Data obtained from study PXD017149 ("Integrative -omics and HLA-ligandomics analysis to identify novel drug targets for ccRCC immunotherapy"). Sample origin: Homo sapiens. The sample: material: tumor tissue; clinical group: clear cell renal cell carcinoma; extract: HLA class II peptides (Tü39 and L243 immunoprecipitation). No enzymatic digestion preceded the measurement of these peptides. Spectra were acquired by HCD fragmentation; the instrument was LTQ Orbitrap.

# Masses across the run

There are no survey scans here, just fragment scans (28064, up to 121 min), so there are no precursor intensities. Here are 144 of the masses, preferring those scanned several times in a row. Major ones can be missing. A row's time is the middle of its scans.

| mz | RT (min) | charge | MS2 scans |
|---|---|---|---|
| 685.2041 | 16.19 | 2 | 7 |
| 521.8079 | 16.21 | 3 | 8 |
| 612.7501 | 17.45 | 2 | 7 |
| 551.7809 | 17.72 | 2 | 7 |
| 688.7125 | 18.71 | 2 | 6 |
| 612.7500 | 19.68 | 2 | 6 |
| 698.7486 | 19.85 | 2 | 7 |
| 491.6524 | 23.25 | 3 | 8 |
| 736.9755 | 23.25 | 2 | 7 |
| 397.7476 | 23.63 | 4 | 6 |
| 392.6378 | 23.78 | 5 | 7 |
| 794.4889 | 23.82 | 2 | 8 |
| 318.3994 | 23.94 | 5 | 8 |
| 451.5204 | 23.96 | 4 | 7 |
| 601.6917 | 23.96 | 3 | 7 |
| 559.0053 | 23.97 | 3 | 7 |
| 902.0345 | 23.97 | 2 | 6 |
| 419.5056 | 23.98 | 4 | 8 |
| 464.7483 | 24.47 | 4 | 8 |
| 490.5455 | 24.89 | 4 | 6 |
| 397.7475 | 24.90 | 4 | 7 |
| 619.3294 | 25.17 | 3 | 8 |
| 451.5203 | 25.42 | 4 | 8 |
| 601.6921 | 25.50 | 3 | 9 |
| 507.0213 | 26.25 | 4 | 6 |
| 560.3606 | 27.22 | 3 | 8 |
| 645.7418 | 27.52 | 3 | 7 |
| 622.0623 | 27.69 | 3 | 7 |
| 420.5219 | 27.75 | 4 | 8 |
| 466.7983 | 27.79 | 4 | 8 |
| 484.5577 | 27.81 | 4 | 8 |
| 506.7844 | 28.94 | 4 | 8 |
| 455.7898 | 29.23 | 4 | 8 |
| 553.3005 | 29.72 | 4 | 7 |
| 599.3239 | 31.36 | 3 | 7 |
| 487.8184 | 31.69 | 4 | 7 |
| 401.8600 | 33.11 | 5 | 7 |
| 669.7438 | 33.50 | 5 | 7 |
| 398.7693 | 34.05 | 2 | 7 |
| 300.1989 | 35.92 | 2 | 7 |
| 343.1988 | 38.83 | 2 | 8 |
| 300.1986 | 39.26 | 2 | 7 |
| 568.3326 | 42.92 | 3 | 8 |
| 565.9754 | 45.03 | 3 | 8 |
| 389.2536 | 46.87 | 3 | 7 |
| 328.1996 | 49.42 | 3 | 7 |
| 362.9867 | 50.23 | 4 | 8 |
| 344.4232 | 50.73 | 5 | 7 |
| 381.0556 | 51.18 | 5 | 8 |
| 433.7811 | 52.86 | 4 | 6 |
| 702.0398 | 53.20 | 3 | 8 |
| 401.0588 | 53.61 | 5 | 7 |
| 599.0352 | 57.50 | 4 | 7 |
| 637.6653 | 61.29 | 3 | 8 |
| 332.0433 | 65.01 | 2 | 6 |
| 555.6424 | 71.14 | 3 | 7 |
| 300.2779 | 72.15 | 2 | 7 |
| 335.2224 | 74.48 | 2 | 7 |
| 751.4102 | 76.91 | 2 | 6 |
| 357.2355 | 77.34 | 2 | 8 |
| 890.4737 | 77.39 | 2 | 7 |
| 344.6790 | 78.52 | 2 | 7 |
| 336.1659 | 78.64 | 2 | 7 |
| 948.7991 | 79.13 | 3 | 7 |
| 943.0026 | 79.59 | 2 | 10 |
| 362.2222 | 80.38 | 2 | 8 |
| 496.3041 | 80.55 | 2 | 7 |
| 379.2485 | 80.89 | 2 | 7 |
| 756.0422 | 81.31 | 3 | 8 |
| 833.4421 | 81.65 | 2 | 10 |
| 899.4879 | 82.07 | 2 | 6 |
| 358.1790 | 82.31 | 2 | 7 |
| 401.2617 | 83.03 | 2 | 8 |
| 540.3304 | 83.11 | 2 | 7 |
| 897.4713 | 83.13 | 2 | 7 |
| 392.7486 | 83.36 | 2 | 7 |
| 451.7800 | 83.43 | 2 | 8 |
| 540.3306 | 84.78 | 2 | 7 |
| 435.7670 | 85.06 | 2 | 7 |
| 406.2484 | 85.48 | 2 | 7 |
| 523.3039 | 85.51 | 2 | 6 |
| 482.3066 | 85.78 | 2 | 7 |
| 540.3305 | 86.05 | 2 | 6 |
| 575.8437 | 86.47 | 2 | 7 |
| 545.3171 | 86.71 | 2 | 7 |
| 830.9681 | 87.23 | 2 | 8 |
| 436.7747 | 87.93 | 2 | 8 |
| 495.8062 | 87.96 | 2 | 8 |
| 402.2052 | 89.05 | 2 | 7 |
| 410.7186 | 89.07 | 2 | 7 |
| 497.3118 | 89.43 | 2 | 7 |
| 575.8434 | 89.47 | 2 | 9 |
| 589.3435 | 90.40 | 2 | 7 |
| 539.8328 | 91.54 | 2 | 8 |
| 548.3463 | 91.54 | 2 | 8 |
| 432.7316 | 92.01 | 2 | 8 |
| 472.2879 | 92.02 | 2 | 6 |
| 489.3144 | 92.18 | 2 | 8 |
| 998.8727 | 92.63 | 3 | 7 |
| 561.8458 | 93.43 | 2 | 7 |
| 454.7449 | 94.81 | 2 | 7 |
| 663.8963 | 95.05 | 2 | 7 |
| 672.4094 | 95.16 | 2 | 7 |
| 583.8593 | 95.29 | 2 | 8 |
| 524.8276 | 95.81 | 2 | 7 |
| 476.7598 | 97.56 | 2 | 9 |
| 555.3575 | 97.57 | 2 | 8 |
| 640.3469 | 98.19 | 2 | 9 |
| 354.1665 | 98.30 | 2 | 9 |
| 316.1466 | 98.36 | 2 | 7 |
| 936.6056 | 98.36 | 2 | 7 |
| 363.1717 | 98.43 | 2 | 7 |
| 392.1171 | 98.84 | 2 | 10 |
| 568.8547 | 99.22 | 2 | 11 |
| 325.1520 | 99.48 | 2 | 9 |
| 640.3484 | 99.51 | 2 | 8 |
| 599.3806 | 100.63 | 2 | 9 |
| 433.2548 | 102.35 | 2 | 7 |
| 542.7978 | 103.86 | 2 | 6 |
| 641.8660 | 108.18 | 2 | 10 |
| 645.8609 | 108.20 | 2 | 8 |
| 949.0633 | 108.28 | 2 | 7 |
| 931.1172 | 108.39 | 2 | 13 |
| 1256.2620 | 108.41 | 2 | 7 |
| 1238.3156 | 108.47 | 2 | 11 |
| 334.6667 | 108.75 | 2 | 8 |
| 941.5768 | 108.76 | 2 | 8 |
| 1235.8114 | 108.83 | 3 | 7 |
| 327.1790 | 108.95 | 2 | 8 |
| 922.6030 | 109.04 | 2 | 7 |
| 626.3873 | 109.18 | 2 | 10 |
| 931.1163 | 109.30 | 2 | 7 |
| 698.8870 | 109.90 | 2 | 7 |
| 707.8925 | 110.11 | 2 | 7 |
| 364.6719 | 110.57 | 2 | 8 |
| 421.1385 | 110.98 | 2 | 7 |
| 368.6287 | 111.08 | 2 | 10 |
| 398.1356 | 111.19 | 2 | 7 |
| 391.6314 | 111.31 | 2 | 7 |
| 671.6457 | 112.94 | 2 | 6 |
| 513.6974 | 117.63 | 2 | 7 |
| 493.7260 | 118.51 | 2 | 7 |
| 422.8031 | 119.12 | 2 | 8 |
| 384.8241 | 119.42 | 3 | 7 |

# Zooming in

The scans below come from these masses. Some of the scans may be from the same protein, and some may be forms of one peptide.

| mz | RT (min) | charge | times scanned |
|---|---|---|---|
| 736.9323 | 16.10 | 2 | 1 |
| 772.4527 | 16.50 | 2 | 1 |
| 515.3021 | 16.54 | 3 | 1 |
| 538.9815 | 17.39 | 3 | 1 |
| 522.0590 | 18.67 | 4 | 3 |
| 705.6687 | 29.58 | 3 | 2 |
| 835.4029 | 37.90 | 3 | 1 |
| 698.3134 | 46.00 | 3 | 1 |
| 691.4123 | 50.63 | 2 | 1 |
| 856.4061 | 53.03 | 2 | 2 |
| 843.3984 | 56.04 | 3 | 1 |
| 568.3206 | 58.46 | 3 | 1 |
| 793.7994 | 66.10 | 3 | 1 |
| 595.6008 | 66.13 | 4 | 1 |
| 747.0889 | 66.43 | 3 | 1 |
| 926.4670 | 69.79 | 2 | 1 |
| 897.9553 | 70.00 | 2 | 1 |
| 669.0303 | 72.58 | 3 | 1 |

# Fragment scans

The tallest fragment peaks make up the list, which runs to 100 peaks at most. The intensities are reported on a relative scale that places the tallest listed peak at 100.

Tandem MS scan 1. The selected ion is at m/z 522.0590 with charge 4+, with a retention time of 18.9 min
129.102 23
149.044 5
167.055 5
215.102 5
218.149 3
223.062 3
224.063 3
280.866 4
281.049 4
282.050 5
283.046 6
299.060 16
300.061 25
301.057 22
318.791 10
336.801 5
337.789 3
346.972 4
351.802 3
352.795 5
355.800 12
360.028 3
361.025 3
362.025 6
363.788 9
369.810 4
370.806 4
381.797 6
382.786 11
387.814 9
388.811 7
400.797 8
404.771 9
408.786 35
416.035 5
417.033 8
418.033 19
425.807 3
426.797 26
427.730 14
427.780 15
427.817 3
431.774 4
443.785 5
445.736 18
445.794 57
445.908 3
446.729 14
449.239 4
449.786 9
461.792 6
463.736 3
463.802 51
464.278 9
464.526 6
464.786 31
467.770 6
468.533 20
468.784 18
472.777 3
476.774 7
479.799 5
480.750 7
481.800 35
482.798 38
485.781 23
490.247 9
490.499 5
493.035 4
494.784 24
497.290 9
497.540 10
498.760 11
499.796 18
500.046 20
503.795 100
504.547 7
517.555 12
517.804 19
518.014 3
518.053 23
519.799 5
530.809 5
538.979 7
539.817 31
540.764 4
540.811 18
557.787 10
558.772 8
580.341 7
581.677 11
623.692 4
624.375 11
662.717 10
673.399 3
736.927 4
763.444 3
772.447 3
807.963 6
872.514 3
Putative IDs: {"VDKKAAGAGKVTKSAQKAQKA": "90%"}
Source protein: Elongation factor 1-alpha 1 (EEF1A1, P68104) (or a close relative)
Fragment annotation: precursor-NH3^4+ isotope = 518.053, y19^4+ = 468.533, precursor-NH3^4+ = 517.804, y19^4+ isotope = 468.784, precursor-H2O^4+ = 517.555, y19^3+ = 624.375, y18^3+ = 581.677, y20^3+ = 662.717, y20^4+ isotope = 497.540, y20^4+ = 497.290, y11^2+ = 580.341, y17^3+ = 538.979, y17^2+ = 807.963, y10^2+ = 530.809, b2 = 215.102, y15^2+ = 736.927, y16^2+ = 772.447, y6 = 673.399, y16-H2O^2+ = 763.444, y2 = 218.149

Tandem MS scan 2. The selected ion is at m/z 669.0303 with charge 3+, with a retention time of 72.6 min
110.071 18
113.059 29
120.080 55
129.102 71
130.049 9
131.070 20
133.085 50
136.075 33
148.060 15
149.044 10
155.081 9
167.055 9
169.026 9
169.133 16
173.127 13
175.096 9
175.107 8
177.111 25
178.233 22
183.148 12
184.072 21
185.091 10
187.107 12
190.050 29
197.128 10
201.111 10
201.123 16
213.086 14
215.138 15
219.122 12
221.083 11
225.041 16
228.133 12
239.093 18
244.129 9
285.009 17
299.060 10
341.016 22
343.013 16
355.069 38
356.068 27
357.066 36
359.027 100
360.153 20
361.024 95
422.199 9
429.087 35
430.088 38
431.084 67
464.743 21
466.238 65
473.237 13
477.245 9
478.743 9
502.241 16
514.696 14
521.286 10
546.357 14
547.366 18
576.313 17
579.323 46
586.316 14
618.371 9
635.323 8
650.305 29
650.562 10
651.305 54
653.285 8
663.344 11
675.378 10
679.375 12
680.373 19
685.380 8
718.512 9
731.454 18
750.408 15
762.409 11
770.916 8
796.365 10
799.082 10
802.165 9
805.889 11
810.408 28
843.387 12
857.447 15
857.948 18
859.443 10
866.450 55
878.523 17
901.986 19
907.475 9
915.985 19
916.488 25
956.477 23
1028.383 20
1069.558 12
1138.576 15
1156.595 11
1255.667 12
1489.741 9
Putative IDs: {"LSNEERNLLSVAYKNVVG": "99%"}
Source protein: 14-3-3 protein zeta/delta (YWHAZ, P63104) (or a close relative)
Fragment annotation: b15^2+ = 866.450, Y immonium = 136.075, b16^2+ isotope = 916.488, b8 = 956.477, b16^2+ = 915.985, b15-NH3^2+ = 857.948, b2 = 201.123, b15-H2O^2+ = 857.447, b10-H2O = 1138.576, y7 = 750.408, a2 = 173.127, b7 = 843.387, b9 = 1069.558, b11 = 1255.667, y6 = 679.375, precursor-NH3^3+ = 663.344, b10 = 1156.595, b7^2+ = 422.199, b8^2+ = 478.743, b16-NH3^2+ = 907.475, b13 = 1489.741, y2 = 175.107

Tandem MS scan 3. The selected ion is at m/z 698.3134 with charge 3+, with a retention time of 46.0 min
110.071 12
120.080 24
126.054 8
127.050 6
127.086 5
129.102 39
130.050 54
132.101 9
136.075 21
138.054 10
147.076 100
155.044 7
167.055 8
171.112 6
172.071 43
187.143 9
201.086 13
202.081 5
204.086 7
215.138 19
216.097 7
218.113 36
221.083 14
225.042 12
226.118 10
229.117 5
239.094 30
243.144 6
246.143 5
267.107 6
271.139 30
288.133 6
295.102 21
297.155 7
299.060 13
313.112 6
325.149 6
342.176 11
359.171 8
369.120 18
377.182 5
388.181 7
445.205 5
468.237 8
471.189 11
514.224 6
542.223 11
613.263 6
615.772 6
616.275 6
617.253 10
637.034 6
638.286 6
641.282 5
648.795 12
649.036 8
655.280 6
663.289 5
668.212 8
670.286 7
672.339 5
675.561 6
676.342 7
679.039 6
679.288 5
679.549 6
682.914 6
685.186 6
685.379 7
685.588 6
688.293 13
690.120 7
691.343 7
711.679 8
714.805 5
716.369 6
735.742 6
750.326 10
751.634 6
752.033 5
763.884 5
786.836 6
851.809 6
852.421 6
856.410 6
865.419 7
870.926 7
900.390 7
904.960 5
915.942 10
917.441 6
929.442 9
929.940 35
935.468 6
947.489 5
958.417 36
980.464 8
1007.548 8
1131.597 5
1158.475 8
Putative IDs: {"GNVAGDSKNDPPM[Oxidation]EAAGFTAQ": "90%"}
Source protein: Elongation factor 1-alpha 1 (EEF1A1, P68104) (or a close relative)
Fragment annotation: y1 = 147.076, y1-NH3 = 130.050, b2 = 172.071, y2 = 218.113, b10 = 958.417, b3 = 271.139, F immonium = 120.080, y2-NH3 = 201.086, int PPM[Oxidation]EA = 542.223, b4 = 342.176, int PPM[Oxidation]E = 471.189, b15^2+ = 750.326, b2-NH3 = 155.044, int GDSK = 388.181, a3 = 243.144, b4-NH3 = 325.149, int PPM[Oxidation]EAA = 613.263, b6 = 514.224, int AGFT = 377.182, b13-H2O^2+ = 641.282, b14^2+ = 714.805, int DSKN = 445.205

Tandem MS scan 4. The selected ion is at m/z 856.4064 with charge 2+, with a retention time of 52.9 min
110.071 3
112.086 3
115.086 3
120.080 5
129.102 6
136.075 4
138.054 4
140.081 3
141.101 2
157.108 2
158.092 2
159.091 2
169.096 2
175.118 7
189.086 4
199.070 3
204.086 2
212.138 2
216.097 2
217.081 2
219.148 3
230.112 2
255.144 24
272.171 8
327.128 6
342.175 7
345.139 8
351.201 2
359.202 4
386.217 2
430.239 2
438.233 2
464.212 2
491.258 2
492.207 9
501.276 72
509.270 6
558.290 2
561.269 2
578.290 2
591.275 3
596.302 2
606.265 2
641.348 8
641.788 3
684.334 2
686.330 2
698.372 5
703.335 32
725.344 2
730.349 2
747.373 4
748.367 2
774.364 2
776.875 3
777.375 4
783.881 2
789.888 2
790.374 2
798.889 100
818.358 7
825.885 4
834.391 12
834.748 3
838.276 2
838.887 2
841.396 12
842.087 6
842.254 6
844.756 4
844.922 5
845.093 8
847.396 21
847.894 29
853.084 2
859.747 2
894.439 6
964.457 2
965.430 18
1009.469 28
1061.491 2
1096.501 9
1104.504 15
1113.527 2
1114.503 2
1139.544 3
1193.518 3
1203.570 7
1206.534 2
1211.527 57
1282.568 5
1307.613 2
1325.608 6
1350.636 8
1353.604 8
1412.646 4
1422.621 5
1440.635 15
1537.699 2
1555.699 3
Putative IDs: {"DTQFVRFDSDAASPR": "99%"}
Source protein: HLA class I histocompatibility antigen, C alpha chain (HLA-C, P10321) (or a close relative)
Fragment annotation: y14^2+ = 798.889, y5 = 501.276, b10 = 1211.527, y7 = 703.335, precursor-NH3^2+ = 847.894, b8 = 1009.469, y2-NH3 = 255.144, precursor-H2O^2+ = 847.396, y9 = 965.430, b13 = 1440.635, y10-NH3 = 1104.504, b4 = 492.207, b9 = 1096.501, b12 = 1353.604, y2 = 272.171, b3 = 345.139, y12-NH3 = 1350.636, y11-NH3 = 1203.570, y8 = 818.358, y1 = 175.118, y3-NH3 = 342.175, b7 = 894.439, a12 = 1325.608, b3-H2O = 327.128, F immonium = 120.080, b13-H2O = 1422.621, b11 = 1282.568, a13 = 1412.646, a2 = 189.086, b6 = 747.373, y3 = 359.202, b2-H2O = 199.070, b11^2+ = 641.788, b10-H2O = 1193.518, b5 = 591.275, R-NH3 immonium = 112.086, y13^2+ = 748.367, b6-NH3 = 730.349, y4 = 430.239, int TQ = 230.112, y14-NH3^2+ = 790.374, b2 = 217.081, b10^2+ = 606.265, b14 = 1537.699, y1-NH3 = 158.092, y14-H2O^2+ = 789.888, y1-H2O = 157.108, y12^2+ = 684.334, y10^2+ = 561.269, a4 = 464.212

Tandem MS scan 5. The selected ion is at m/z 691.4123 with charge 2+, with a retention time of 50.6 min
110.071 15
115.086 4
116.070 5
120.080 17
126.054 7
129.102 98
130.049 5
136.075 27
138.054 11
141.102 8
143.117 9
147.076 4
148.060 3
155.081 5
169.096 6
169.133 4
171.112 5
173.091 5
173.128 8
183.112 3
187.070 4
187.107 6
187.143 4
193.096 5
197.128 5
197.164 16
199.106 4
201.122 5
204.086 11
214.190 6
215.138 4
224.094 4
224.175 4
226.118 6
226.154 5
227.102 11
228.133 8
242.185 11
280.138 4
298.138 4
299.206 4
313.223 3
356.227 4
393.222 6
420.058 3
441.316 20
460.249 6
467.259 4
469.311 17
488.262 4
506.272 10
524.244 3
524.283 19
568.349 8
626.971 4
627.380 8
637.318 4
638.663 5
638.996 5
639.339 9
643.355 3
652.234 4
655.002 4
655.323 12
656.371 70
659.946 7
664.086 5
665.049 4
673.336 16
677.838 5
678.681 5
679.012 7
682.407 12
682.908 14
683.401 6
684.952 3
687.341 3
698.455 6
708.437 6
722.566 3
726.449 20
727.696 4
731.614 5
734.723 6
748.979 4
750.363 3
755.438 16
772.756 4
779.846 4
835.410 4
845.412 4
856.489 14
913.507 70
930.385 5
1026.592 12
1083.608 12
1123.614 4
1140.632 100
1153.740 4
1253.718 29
Putative IDs: {"KIGGIGTVPVGRVE": "99%"}
Source protein: Elongation factor 1-alpha 1 (EEF1A1, P68104) (or a close relative)
Fragment annotation: y12 = 1140.632, y6 = 656.371, y9 = 913.507, y13 = 1253.718, a5 = 441.316, b8 = 726.449, b5 = 469.311, y7 = 755.438, y8 = 856.489, precursor-H2O^2+ isotope = 682.908, y11 = 1083.608, precursor-H2O^2+ = 682.407, y10 = 1026.592, b2 = 242.185, int IG-CO = 143.117, y6-NH3 = 639.339, b12^2+ = 568.349, int IGG = 228.133, int TV-CO = 173.128, b7 = 627.380, y4 = 460.249, a2 = 214.190, b8-H2O = 708.437, a8 = 698.455, int TV = 201.122, int VP = 197.128, int IG = 171.112, y1-H2O = 130.049, b2-H2O = 224.175, b3 = 299.206, int VP-CO = 169.133, y12-NH3 = 1123.614, b4 = 356.227, y1 = 148.060, int TV-H2O = 183.112

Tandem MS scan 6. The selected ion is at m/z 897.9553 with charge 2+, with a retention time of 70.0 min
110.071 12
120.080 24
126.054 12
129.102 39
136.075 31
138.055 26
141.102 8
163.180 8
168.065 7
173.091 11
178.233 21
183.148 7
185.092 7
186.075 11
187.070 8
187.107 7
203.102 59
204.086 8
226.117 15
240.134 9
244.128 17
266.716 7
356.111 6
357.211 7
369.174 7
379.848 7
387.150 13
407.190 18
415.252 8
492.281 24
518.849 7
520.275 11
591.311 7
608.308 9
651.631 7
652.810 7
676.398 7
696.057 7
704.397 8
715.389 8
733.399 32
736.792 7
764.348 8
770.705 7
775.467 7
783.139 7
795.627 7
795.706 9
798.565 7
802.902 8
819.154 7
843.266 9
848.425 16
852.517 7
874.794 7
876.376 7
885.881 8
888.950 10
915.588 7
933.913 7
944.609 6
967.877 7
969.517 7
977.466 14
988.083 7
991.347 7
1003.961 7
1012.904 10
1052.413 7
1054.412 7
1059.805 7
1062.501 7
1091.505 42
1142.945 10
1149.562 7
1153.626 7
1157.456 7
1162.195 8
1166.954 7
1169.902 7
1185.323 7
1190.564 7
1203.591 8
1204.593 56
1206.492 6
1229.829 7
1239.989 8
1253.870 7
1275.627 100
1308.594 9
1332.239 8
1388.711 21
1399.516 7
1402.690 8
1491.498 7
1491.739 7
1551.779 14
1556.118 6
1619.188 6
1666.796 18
Putative IDs: {"KDYIALNEDLRSWTA": "50%", "KDYLALNEDLRSWTA": "50%"}
I/L variants: identical fragment masses.
Source protein: HLA class I histocompatibility antigen, C alpha chain (HLA-C, P10321) (or a close relative)
Fragment annotation, taking the likeliest candidate: y11 = 1275.627, y10 = 1204.593, y9 = 1091.505, y6 = 733.399, Y immonium = 136.075, a4 = 492.281, y12 = 1388.711, y14 = 1666.796, b3 = 407.190, b2 = 244.128, y7 = 848.425, b2-H2O = 226.117, y13 = 1551.779, y8 = 977.466, b4 = 520.275, y2-H2O = 173.091, precursor-H2O^2+ = 888.950, b13^2+ = 802.902, y6-H2O = 715.389, b6 = 704.397, b9 = 1062.501, b5 = 591.311, a6 = 676.398

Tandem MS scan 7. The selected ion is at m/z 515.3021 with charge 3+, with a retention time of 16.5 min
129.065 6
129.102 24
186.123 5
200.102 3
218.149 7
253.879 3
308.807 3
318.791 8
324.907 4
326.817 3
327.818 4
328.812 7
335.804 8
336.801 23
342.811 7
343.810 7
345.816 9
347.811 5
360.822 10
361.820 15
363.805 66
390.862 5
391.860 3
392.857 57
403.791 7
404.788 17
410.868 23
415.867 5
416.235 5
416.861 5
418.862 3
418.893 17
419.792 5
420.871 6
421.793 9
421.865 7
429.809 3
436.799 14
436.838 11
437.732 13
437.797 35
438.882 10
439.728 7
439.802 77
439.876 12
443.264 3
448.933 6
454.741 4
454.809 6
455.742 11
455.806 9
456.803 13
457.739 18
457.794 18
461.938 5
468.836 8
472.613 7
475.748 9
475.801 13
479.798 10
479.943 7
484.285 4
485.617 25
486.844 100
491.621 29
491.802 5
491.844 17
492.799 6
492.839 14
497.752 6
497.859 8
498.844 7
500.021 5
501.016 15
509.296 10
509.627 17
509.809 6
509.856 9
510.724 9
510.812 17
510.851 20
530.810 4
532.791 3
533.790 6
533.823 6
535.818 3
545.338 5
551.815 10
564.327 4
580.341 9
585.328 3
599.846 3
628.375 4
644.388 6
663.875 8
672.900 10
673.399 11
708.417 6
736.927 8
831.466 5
Against scan 1, the neutral mass is about 541.32 Da lighter. Shared peaks include scan 1's y2, y6, y10^2+, y11^2+ and y15^2+.
Putative IDs: {"AGAGKVTKSAQKAQKA": "90%"}
Source protein: Elongation factor 1-alpha 1 (EEF1A1, P68104) (or a close relative)
Fragment annotation: y15^3+ = 491.621, precursor-NH3^3+ = 509.627, y6 = 673.399, y13^2+ = 672.900, precursor-H2O^3+ = 509.296, y11^2+ = 580.341, y15^2+ = 736.927, b14^2+ = 663.875, y14^3+ = 472.613, y2 = 218.149, y14^2+ = 708.417, b2 = 129.065, y13^3+ = 448.933, y12^2+ = 644.388, y8^2+ = 416.235, y8 = 831.466, y5 = 545.338, y10^2+ = 530.810, b12^2+ = 564.327, b6 = 484.285, b3 = 200.102, b13^2+ = 599.846, b7 = 585.328

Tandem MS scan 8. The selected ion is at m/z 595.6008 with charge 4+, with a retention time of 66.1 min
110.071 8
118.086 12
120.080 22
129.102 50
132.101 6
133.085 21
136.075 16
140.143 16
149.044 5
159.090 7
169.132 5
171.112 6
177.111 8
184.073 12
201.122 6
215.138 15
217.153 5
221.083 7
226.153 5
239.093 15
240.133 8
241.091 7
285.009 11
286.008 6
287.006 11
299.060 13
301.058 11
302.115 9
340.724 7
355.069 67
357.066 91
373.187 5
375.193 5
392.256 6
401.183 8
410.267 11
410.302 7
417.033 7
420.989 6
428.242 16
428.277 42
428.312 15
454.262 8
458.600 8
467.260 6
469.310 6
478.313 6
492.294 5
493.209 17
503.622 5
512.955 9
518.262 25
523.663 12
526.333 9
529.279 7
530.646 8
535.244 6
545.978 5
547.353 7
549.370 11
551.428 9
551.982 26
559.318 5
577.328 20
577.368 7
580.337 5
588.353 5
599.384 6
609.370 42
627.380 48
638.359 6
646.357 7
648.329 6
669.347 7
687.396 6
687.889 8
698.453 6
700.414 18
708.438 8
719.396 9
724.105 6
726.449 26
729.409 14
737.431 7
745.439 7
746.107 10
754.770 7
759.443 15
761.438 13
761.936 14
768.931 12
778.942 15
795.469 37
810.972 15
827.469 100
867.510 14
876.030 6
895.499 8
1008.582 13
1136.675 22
Relative to scan 5, the neutral mass is about 997.56 Da heavier. Shared peaks include scan 5's b5, b7 and b8.
Putative IDs: {"KIGGIGTVPVGRVETGVLKPGM[Oxidation]VV": "98%"}
Source protein: Elongation factor 1-alpha 1 (EEF1A1, P68104) (or a close relative)
Fragment annotation: y16^2+ = 827.469, b7 = 627.380, b7-H2O = 609.370, y16-CH4SO^2+ = 795.469, b8 = 726.449, y16^3+ = 551.982, y5 = 518.262, y7 = 759.443, y15^2+ = 778.942, b17^2+ = 810.972, y14^2+ = 729.409, b18^2+ = 867.510, b16^2+ isotope = 761.936, b16^2+ = 761.438, y1 = 118.086, int PGM[Oxidation] = 302.115, b6 = 526.333, int PGM[Oxidation]V = 401.183, b8-H2O = 708.438, y5-CH4SO = 454.262, y6 = 646.357, b23^3+ = 754.770, b5 = 469.310, a7 = 599.384, int PVGRVE = 638.359, a8 = 698.453, b5-H2O^2+ = 226.153, y2 = 217.153

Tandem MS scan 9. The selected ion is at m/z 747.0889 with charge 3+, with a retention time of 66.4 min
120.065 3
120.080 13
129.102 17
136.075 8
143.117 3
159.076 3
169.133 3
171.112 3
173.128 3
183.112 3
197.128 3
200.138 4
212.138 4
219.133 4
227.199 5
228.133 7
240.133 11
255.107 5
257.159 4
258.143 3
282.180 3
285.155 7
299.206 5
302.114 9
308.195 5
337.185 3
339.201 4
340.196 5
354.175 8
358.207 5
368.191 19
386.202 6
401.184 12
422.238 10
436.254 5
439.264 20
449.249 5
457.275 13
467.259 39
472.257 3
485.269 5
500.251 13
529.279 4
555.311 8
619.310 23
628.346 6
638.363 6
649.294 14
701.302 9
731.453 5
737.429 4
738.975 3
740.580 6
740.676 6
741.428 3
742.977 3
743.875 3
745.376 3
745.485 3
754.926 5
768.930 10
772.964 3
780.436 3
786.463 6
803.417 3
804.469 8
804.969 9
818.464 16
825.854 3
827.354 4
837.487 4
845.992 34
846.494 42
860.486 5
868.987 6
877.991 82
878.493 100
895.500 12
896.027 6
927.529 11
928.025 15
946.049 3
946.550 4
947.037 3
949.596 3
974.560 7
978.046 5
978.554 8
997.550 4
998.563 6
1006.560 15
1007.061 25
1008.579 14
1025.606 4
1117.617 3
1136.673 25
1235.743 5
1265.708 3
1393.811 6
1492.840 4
Putative IDs: {"GGIGTVPVGRVETGVLKPGM[Oxidation]VVT": "90%"}
Source protein: Elongation factor 1-alpha 1 (EEF1A1, P68104) (or a close relative)
Fragment annotation: y17^2+ isotope = 878.493, y17^2+ = 877.991, y17-CH4SO^2+ isotope = 846.494, b6-H2O = 467.259, y17-CH4SO^2+ = 845.992, y20^2+ isotope = 1007.061, y6 = 619.310, b5-H2O = 368.191, y20^2+ = 1006.560, y18^2+ isotope = 928.025, a6 = 457.275, int PGM[Oxidation]VV = 500.251, int PGM[Oxidation]V = 401.184, int GTV-H2O = 240.133, y18^2+ = 927.529, y8-NH3^2+ = 422.238, int PGM[Oxidation] = 302.114, y6-CH4SO = 555.311, y19^2+ isotope = 978.554, b3 = 228.133, y20-CH4SO^2+ = 974.560, b4 = 285.155, b5 = 386.202, y10-H2O = 998.563, y17-H2O^2+ = 868.987, int PVGRVE = 638.363, y8 = 860.486, a5 = 358.207, y19^2+ = 978.046, b6 = 485.269, a3 = 200.138, y20-H2O^2+ = 997.550, b16 = 1492.840, y19-CH4SO^2+ isotope = 946.550, y2 = 219.133, a4 = 257.159, int GTV = 258.143, y1 = 120.065, y19-CH4SO^2+ = 946.049, y11 = 1117.617

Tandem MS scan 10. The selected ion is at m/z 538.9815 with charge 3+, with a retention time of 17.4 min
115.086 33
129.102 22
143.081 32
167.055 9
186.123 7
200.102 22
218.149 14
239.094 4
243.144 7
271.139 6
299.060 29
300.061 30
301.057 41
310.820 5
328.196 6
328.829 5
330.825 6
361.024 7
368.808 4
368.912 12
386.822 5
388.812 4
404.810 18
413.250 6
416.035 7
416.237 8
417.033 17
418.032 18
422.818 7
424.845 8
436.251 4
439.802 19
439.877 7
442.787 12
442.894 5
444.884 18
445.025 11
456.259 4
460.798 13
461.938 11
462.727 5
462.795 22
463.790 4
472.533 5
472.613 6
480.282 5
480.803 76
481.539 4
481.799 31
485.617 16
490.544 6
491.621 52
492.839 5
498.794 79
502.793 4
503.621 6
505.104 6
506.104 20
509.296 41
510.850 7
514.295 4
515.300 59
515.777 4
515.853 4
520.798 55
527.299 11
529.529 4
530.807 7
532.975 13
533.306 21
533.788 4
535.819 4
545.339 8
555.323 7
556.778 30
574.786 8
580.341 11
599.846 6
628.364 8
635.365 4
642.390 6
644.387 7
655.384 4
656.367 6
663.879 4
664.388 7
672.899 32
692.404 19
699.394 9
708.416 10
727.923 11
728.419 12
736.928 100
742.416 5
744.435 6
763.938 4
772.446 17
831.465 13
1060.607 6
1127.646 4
Against scan 7, the neutral mass is about 71.04 Da heavier. Shared peaks include that scan's y10^2+, y11^2+, y12^2+, y13^2+, y14^2+, y14^3+, y15^2+ and y15^3+. Moved by the same mass, divided by the ion's charge: that scan's b2 to 200.102 (b3 here), b3 to 271.139 (b4 here), b6 to 555.323 (b7 here), b7 to 656.367 (b8 here), b12^2+ to 599.846 (b13^2+ here).
Putative IDs: {"AAGAGKVTKSAQKAQKA": "99%"}
Source protein: Elongation factor 1-alpha 1 (EEF1A1, P68104) (or a close relative)
Fragment annotation: y15^2+ = 736.928, y16^3+ = 515.300, y15^3+ = 491.621, a2 = 115.086, b2 = 143.081, y13^2+ = 672.899, b3 = 200.102, precursor-NH3^3+ = 533.306, y16^2+ = 772.446, y2 = 218.149, y8 = 831.465, precursor-H2O^3+ = 532.975, y15-NH3^2+ = 728.419, y15-H2O^2+ = 727.923, y11^2+ = 580.341, y14^2+ = 708.416, b15^2+ = 699.394, y8^2+ = 416.237, y5 = 545.339, a4 = 243.144, y13-NH3^2+ = 664.388, b7 = 555.323, y12^2+ = 644.387, y10^2+ = 530.807, y7 = 744.435, y10 = 1060.607, b13^2+ = 599.846, b8 = 656.367, b4 = 271.139, y3-H2O = 328.196, y14^3+ = 472.613, y9^2+ = 480.282, b6 = 456.259, y16-NH3^2+ = 763.938, b14^2+ = 635.365, b10^2+ = 436.251

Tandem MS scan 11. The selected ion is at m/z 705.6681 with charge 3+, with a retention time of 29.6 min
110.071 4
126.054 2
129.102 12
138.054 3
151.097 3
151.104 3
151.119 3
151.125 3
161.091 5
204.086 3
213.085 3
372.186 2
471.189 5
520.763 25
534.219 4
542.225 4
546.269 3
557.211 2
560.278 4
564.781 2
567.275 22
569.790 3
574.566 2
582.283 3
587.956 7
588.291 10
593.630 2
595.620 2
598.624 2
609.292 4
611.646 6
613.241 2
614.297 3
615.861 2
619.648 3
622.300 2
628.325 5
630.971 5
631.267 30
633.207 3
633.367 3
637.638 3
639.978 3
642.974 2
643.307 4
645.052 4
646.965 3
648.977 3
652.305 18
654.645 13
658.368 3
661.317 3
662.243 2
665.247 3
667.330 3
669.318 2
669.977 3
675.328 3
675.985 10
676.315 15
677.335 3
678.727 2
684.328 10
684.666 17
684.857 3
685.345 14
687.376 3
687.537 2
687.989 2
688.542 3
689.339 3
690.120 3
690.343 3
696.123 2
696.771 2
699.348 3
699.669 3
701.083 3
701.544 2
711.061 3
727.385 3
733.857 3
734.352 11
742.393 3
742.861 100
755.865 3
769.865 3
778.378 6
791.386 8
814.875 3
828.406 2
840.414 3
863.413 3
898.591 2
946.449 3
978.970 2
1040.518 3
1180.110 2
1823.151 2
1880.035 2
Putative IDs: {"DVRRGNVAGDSKNDPPM[Oxidation]EAA": "90%"}
Source protein: Elongation factor 1-alpha 1 (EEF1A1, P68104) (or a close relative)
Fragment annotation: b14^2+ = 742.861, y6 = 631.267, b10^2+ = 520.763, y6-CH4SO = 567.275, precursor-CH4SO^3+ isotope = 684.666, b13^2+ = 685.345, b14-NH3^2+ = 734.352, precursor-CH4SO^3+ = 684.328, b15^2+ = 791.386, int PPM[Oxidation]E = 471.189, b12^2+ = 628.325, y2 = 161.091, int PPM[Oxidation]EA = 542.225, y5 = 534.219, b14-H2O^2+ = 733.857, b10 = 1040.518

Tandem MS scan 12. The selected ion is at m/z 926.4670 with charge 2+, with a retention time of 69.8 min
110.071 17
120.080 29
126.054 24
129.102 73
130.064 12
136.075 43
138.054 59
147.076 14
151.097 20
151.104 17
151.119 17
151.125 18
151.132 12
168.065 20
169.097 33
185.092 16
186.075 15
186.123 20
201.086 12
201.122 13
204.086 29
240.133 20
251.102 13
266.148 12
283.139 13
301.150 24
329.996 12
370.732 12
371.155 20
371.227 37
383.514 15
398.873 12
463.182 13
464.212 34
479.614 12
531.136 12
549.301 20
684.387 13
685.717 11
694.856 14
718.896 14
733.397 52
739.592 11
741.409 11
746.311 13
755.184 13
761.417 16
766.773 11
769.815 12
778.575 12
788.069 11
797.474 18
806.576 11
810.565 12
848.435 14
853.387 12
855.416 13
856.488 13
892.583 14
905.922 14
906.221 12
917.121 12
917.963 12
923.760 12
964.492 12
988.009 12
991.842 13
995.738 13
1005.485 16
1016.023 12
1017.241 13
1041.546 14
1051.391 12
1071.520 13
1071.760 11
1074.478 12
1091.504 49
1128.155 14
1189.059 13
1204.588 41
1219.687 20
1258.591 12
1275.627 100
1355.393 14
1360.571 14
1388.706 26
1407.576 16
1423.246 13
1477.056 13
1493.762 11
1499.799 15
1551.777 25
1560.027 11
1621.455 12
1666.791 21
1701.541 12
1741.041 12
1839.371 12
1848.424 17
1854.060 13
Putative IDs: {"GKDYIALNEDLRSWTA": "50%", "GKDYLALNEDLRSWTA": "50%"}
I/L variants: identical fragment masses.
Source protein: HLA class I histocompatibility antigen, C alpha chain (HLA-C, P10321) (or a close relative)
Fragment annotation, taking the likeliest candidate: y11 = 1275.627, y6 = 733.397, y9 = 1091.504, Y immonium = 136.075, y10 = 1204.588, b4 = 464.212, b2-NH3 = 169.097, b12 = 1388.706, y13 = 1551.777, b3 = 301.150, y14 = 1666.791, b2 = 186.123, b7 = 761.417, b12^2+ = 694.856, b3-H2O = 283.139, y9-NH3 = 1074.478, y11-NH3 = 1258.591

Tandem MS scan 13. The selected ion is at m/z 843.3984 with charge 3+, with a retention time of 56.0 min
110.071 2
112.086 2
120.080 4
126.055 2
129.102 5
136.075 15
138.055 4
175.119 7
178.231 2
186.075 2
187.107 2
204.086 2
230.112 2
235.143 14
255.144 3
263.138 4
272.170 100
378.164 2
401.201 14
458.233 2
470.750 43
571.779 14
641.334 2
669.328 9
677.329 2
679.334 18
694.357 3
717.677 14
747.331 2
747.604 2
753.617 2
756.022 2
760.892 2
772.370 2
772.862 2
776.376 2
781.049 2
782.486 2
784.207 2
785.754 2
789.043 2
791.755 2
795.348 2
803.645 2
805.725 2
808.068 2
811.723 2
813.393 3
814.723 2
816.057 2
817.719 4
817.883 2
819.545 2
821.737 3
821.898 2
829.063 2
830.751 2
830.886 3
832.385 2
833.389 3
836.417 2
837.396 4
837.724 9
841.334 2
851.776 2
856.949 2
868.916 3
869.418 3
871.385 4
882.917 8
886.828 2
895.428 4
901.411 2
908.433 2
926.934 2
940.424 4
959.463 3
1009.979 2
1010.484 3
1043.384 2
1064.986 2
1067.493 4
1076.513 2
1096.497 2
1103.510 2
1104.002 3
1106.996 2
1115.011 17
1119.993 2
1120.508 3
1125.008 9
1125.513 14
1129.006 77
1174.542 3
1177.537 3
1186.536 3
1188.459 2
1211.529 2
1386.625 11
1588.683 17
Putative IDs: {"YVDDTQFVRFDSDAASPRGEPR": "90%"}
Source protein: HLA class I histocompatibility antigen, C alpha chain (HLA-C, P10321)
Fragment annotation: y2 = 272.170, b20^2+ = 1129.006, y9^2+ = 470.750, b13 = 1588.683, Y immonium = 136.075, y11^2+ = 571.779, y11-NH3 = 1125.513, a2 = 235.143, y19^3+ = 717.677, b11 = 1386.625, y20-NH3^2+ = 1125.008, precursor-NH3^3+ = 837.724, y1 = 175.119, y16-NH3^2+ = 895.428, F immonium = 120.080, precursor-H2O^3+ = 837.396, b2 = 263.138, y19-NH3^2+ = 1067.493, y6-NH3 = 694.357, y18-NH3^2+ isotope = 1010.484, y17-NH3^2+ = 959.463, y21-NH3^2+ = 1174.542, y2-NH3 = 255.144, b21^2+ = 1177.537, y15-NH3^2+ = 821.898, y14-NH3^2+ = 772.370, b3 = 378.164, y18-NH3^2+ = 1009.979, R-NH3 immonium = 112.086, int TQ = 230.112, y4 = 458.233, y21^3+ = 789.043, y20^3+ = 756.022, b20-H2O^2+ = 1119.993

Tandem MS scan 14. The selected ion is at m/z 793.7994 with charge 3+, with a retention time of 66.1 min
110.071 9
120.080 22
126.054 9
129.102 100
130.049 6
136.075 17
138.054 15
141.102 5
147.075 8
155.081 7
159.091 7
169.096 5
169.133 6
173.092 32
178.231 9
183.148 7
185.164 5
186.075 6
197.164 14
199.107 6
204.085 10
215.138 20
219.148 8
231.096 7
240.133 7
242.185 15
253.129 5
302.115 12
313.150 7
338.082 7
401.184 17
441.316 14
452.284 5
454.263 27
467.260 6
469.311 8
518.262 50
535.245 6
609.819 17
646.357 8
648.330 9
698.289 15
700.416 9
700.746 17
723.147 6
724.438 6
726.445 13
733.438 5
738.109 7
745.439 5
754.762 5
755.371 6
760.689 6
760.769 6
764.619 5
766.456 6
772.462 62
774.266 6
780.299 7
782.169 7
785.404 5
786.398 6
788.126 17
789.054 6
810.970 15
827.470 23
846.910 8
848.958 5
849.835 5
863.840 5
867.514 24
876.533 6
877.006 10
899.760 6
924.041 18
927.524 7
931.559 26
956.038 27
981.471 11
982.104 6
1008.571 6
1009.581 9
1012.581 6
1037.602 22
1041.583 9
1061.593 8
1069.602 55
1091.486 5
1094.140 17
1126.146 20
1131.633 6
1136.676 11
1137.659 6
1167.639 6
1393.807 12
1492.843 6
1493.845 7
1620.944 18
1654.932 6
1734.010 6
The same neutral mass as scan 8, in a different charge state and at about the same time. The peaks in common include scan 8's b5, b8, b17^2+, b18^2+, y5, y6 and y16^2+.
Putative IDs: {"KIGGIGTVPVGRVETGVLKPGM[Oxidation]VV": "90%"}
Source protein: Elongation factor 1-alpha 1 (EEF1A1, P68104) (or a close relative)
Fragment annotation: precursor-CH4SO^3+ = 772.462, y22^2+ = 1069.602, y5 = 518.262, y5-CH4SO = 454.263, y19^2+ = 956.038, b19^2+ = 931.559, b18^2+ = 867.514, y16^2+ = 827.470, y22-CH4SO^2+ = 1037.602, y23^2+ = 1126.146, b17 = 1620.944, y19-CH4SO^2+ = 924.041, int PGM[Oxidation]V = 401.184, precursor-NH3^3+ = 788.126, y23-CH4SO^2+ = 1094.140, b2 = 242.185, b17^2+ = 810.970, a5 = 441.316, b8 = 726.445, y14-CH4SO = 1393.807, int PGM[Oxidation] = 302.115, y17^2+ = 877.006, y6 = 646.357, b5 = 469.311, y18^2+ = 927.524, b18 = 1734.010, b23^2+ = 1131.633, y20^2+ = 1012.581, b3-H2O^2+ = 141.102, b5-NH3 = 452.284

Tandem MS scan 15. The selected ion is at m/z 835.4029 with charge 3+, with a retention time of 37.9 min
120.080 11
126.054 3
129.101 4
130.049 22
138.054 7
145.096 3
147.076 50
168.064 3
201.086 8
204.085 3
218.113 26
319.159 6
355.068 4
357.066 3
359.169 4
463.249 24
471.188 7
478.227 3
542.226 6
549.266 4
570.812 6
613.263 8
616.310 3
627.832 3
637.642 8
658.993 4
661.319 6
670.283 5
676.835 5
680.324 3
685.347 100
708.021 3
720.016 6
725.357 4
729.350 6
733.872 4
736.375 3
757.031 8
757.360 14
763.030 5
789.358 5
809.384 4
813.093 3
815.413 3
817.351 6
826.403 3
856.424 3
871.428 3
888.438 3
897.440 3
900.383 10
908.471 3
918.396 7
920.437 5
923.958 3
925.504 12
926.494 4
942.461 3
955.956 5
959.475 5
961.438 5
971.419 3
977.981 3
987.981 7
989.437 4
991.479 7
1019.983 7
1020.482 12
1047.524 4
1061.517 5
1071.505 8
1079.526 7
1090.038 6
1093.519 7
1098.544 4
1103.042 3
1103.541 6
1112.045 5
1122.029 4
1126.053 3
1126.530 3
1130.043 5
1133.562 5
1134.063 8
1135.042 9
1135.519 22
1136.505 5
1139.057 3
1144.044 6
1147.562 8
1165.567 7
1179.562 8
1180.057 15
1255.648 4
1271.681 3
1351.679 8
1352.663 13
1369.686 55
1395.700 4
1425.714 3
Relative to scan 3, the neutral mass is about 411.27 Da heavier. The peaks in common include scan 3's y1 and y2. Shifted by that mass, divided by the ion's charge: scan 3's b10 to 1369.686 (b13 here), b14^2+ to 920.437 (b17^2+ here), b15^2+ to 955.956 (b18^2+ here).
Putative IDs: {"VRRGNVAGDSKNDPPM[Oxidation]EAAGFTAQ": "99%"}
Source protein: Elongation factor 1-alpha 1 (EEF1A1, P68104) (or a close relative)
Fragment annotation: b13^2+ = 685.347, b13 = 1369.686, y1 = 147.076, y2 = 218.113, b9^2+ = 463.249, y1-NH3 = 130.049, b23^2+ isotope = 1180.057, b13-NH3 = 1352.663, b20^2+ isotope = 1020.482, b2-NH3^2+ = 120.080, b22-H2O^2+ = 1135.042, b23^2+ = 1179.562, b13-H2O = 1351.679, int PPM[Oxidation]EAA = 613.263, y2-NH3 = 201.086, y11-CH4SO = 1071.505, b20^2+ = 1019.983, b21^2+ = 1093.519, b19^2+ = 991.479, int PPM[Oxidation]E = 471.188, b11^2+ = 570.812, b22^2+ = 1144.044, y3 = 319.159, int PPM[Oxidation]EA = 542.226, b17^2+ = 920.437, b13-NH3^2+ = 676.835, y19^2+ = 961.438, b18^2+ = 955.956, b14-NH3^2+ = 725.357, b14^2+ = 733.872, b9-NH3 = 908.471, b12^2+ = 627.832

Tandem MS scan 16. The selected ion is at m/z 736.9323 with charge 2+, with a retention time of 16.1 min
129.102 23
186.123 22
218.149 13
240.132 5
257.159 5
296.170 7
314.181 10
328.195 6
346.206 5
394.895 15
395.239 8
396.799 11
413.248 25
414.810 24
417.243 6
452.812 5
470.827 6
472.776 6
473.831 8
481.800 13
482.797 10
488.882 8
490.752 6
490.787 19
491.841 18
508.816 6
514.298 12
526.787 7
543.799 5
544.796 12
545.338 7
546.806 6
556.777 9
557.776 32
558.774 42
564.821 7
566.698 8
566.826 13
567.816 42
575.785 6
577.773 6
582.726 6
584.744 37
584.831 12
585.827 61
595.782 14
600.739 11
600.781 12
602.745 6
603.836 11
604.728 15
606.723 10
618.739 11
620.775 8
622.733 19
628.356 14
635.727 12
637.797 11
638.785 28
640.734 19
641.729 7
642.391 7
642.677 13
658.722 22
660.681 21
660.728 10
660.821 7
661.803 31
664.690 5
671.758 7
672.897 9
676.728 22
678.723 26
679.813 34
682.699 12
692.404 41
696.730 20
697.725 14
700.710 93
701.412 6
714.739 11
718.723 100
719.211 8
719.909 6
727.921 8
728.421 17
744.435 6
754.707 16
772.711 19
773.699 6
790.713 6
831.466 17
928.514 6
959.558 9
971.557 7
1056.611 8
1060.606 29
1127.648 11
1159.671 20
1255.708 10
Relative to scan 7, this peptide measures about 71.03 Da lighter. Recurring here: scan 7's y2, y5, y8 and y13^2+. Moved by the same mass, divided by the ion's charge: scan 7's b6 to 413.248 (b5 here), b7 to 514.298 (b6 here), b14^2+ to 628.356 (b13^2+ here).
Putative IDs: {"GAGKVTKSAQKAQKA": "99%"}
Source protein: Elongation factor 1-alpha 1 (EEF1A1, P68104) (or a close relative)
Fragment annotation: b14^2+ = 692.404, y10 = 1060.606, b5 = 413.248, y11 = 1159.671, y8 = 831.466, precursor-NH3^2+ = 728.421, b13^2+ = 628.356, y2 = 218.149, b6 = 514.298, b12 = 1127.648, b13 = 1255.708, b4 = 314.181, y9 = 959.558, y13^2+ = 672.897, b11 = 1056.611, b5-H2O = 395.239, precursor-H2O^2+ = 727.921, b4-H2O = 296.170, b7 = 642.391, y5 = 545.338, y7 = 744.435, y4 = 417.243, b10 = 928.514, y3-H2O = 328.195, y3 = 346.206

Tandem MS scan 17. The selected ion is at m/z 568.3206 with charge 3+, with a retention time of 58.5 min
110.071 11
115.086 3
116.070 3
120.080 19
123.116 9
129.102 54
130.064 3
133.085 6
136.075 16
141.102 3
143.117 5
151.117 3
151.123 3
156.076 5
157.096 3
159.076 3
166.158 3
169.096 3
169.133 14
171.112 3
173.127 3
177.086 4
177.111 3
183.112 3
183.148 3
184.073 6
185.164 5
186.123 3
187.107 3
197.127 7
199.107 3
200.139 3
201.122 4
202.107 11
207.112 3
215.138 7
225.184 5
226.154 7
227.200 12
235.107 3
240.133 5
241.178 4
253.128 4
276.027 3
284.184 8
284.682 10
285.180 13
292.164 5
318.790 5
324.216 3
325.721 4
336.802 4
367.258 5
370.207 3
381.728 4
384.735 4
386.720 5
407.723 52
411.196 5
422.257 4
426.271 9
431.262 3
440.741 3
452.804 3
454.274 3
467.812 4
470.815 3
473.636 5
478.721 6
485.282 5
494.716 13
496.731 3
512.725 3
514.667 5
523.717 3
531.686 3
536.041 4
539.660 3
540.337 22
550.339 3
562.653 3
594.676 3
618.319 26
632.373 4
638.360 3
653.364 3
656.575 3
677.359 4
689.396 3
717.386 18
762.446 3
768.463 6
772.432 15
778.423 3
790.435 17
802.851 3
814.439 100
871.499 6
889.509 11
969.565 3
Putative IDs: {"YKIGGIGTVPVGRVETG": "99%"}
Source protein: Elongation factor 1-alpha 1 (EEF1A1, P68104) (or a close relative)
Fragment annotation: y8 = 814.439, y8^2+ = 407.723, y6 = 618.319, y7 = 717.386, b8 = 790.435, Y immonium = 136.075, b8-H2O = 772.432, b9 = 889.509, b9-H2O = 871.499, b2 = 292.164, b8-H2O^2+ = 386.720, b6 = 632.373, y2 = 177.086, y2-H2O = 159.076, int PVGRVE = 638.360, b7 = 689.396, a8 = 762.446

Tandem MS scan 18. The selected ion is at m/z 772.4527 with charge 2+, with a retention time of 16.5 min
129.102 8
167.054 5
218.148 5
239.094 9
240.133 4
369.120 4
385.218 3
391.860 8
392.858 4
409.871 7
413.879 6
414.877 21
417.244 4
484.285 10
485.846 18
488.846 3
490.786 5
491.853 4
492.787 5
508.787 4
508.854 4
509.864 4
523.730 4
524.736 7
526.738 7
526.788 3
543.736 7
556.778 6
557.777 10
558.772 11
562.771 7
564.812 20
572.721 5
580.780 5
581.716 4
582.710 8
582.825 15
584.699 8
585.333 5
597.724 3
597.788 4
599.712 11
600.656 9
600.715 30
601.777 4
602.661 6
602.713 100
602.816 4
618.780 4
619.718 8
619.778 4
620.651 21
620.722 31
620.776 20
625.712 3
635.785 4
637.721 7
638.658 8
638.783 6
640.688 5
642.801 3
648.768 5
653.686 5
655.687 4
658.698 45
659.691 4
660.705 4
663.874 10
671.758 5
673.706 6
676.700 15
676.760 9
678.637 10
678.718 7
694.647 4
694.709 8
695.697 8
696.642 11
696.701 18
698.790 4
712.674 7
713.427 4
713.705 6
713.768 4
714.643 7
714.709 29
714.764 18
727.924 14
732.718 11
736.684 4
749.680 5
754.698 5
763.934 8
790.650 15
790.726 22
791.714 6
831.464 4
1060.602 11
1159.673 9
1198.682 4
Same neutral mass as scan 7, at another charge and at about the same time. Shared peaks include scan 7's b6, b7, b14^2+, y2 and y8.
Putative IDs: {"AGAGKVTKSAQKAQKA": "90%"}
Source protein: Elongation factor 1-alpha 1 (EEF1A1, P68104) (or a close relative)
Fragment annotation: b15^2+ = 727.924, y10 = 1060.602, b6 = 484.285, b14^2+ = 663.874, y11 = 1159.673, precursor-NH3^2+ = 763.934, b7 = 585.333, y2 = 218.148, y8 = 831.464, y4 = 417.244, b13 = 1198.682, b8 = 713.427, b5 = 385.218

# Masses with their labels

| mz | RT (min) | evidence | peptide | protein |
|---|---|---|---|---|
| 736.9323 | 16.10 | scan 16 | GAGKVTKSAQKAQKA | EEF1A1 (or a close relative) |
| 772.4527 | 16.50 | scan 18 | AGAGKVTKSAQKAQKA | EEF1A1 (or a close relative) |
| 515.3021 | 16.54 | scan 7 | AGAGKVTKSAQKAQKA | EEF1A1 (or a close relative) |
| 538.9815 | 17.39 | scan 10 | AAGAGKVTKSAQKAQKA | EEF1A1 (or a close relative) |
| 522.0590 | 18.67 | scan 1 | VDKKAAGAGKVTKSAQKAQKA | EEF1A1 (or a close relative) |
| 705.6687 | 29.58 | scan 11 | DVRRGNVAGDSKNDPPM[Oxidation]EAA | EEF1A1 (or a close relative) |
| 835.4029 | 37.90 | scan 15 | VRRGNVAGDSKNDPPM[Oxidation]EAAGFTAQ | EEF1A1 (or a close relative) |
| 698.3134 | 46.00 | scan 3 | GNVAGDSKNDPPM[Oxidation]EAAGFTAQ | EEF1A1 (or a close relative) |
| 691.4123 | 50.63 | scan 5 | KIGGIGTVPVGRVE | EEF1A1 (or a close relative) |
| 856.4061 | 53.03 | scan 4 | DTQFVRFDSDAASPR | HLA-C (or a close relative) |
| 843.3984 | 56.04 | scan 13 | YVDDTQFVRFDSDAASPRGEPR | HLA-C |
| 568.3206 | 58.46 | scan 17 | YKIGGIGTVPVGRVETG | EEF1A1 (or a close relative) |
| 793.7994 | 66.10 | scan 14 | KIGGIGTVPVGRVETGVLKPGM[Oxidation]VV | EEF1A1 (or a close relative) |
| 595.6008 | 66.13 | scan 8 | KIGGIGTVPVGRVETGVLKPGM[Oxidation]VV | EEF1A1 (or a close relative) |
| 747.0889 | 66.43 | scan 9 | GGIGTVPVGRVETGVLKPGM[Oxidation]VVT | EEF1A1 (or a close relative) |
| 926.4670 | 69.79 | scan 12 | GKDYIALNEDLRSWTA (I or L uncertain) | HLA-C (or a close relative) |
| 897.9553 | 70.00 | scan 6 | KDYIALNEDLRSWTA (I or L uncertain) | HLA-C (or a close relative) |
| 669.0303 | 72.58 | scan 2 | LSNEERNLLSVAYKNVVG | YWHAZ (or a close relative) |

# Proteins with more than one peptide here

- Scans 1, 3, 5, 7, 8, 9, 10, 11, 14, 15, 16, 17 and 18: 11 peptides of Elongation factor 1-alpha 1 (EEF1A1, P68104). These scans cover residues 254-279, 319-343 and 441-461 of its 462 residues. Each could also come from a close relative.
- Scans 4, 6, 12 and 13: 4 peptides of HLA class I histocompatibility antigen, C alpha chain (HLA-C, P10321). These scans cover residues 51-72 and 144-159 of its 366 residues. 3 of the peptides could also come from a close relative.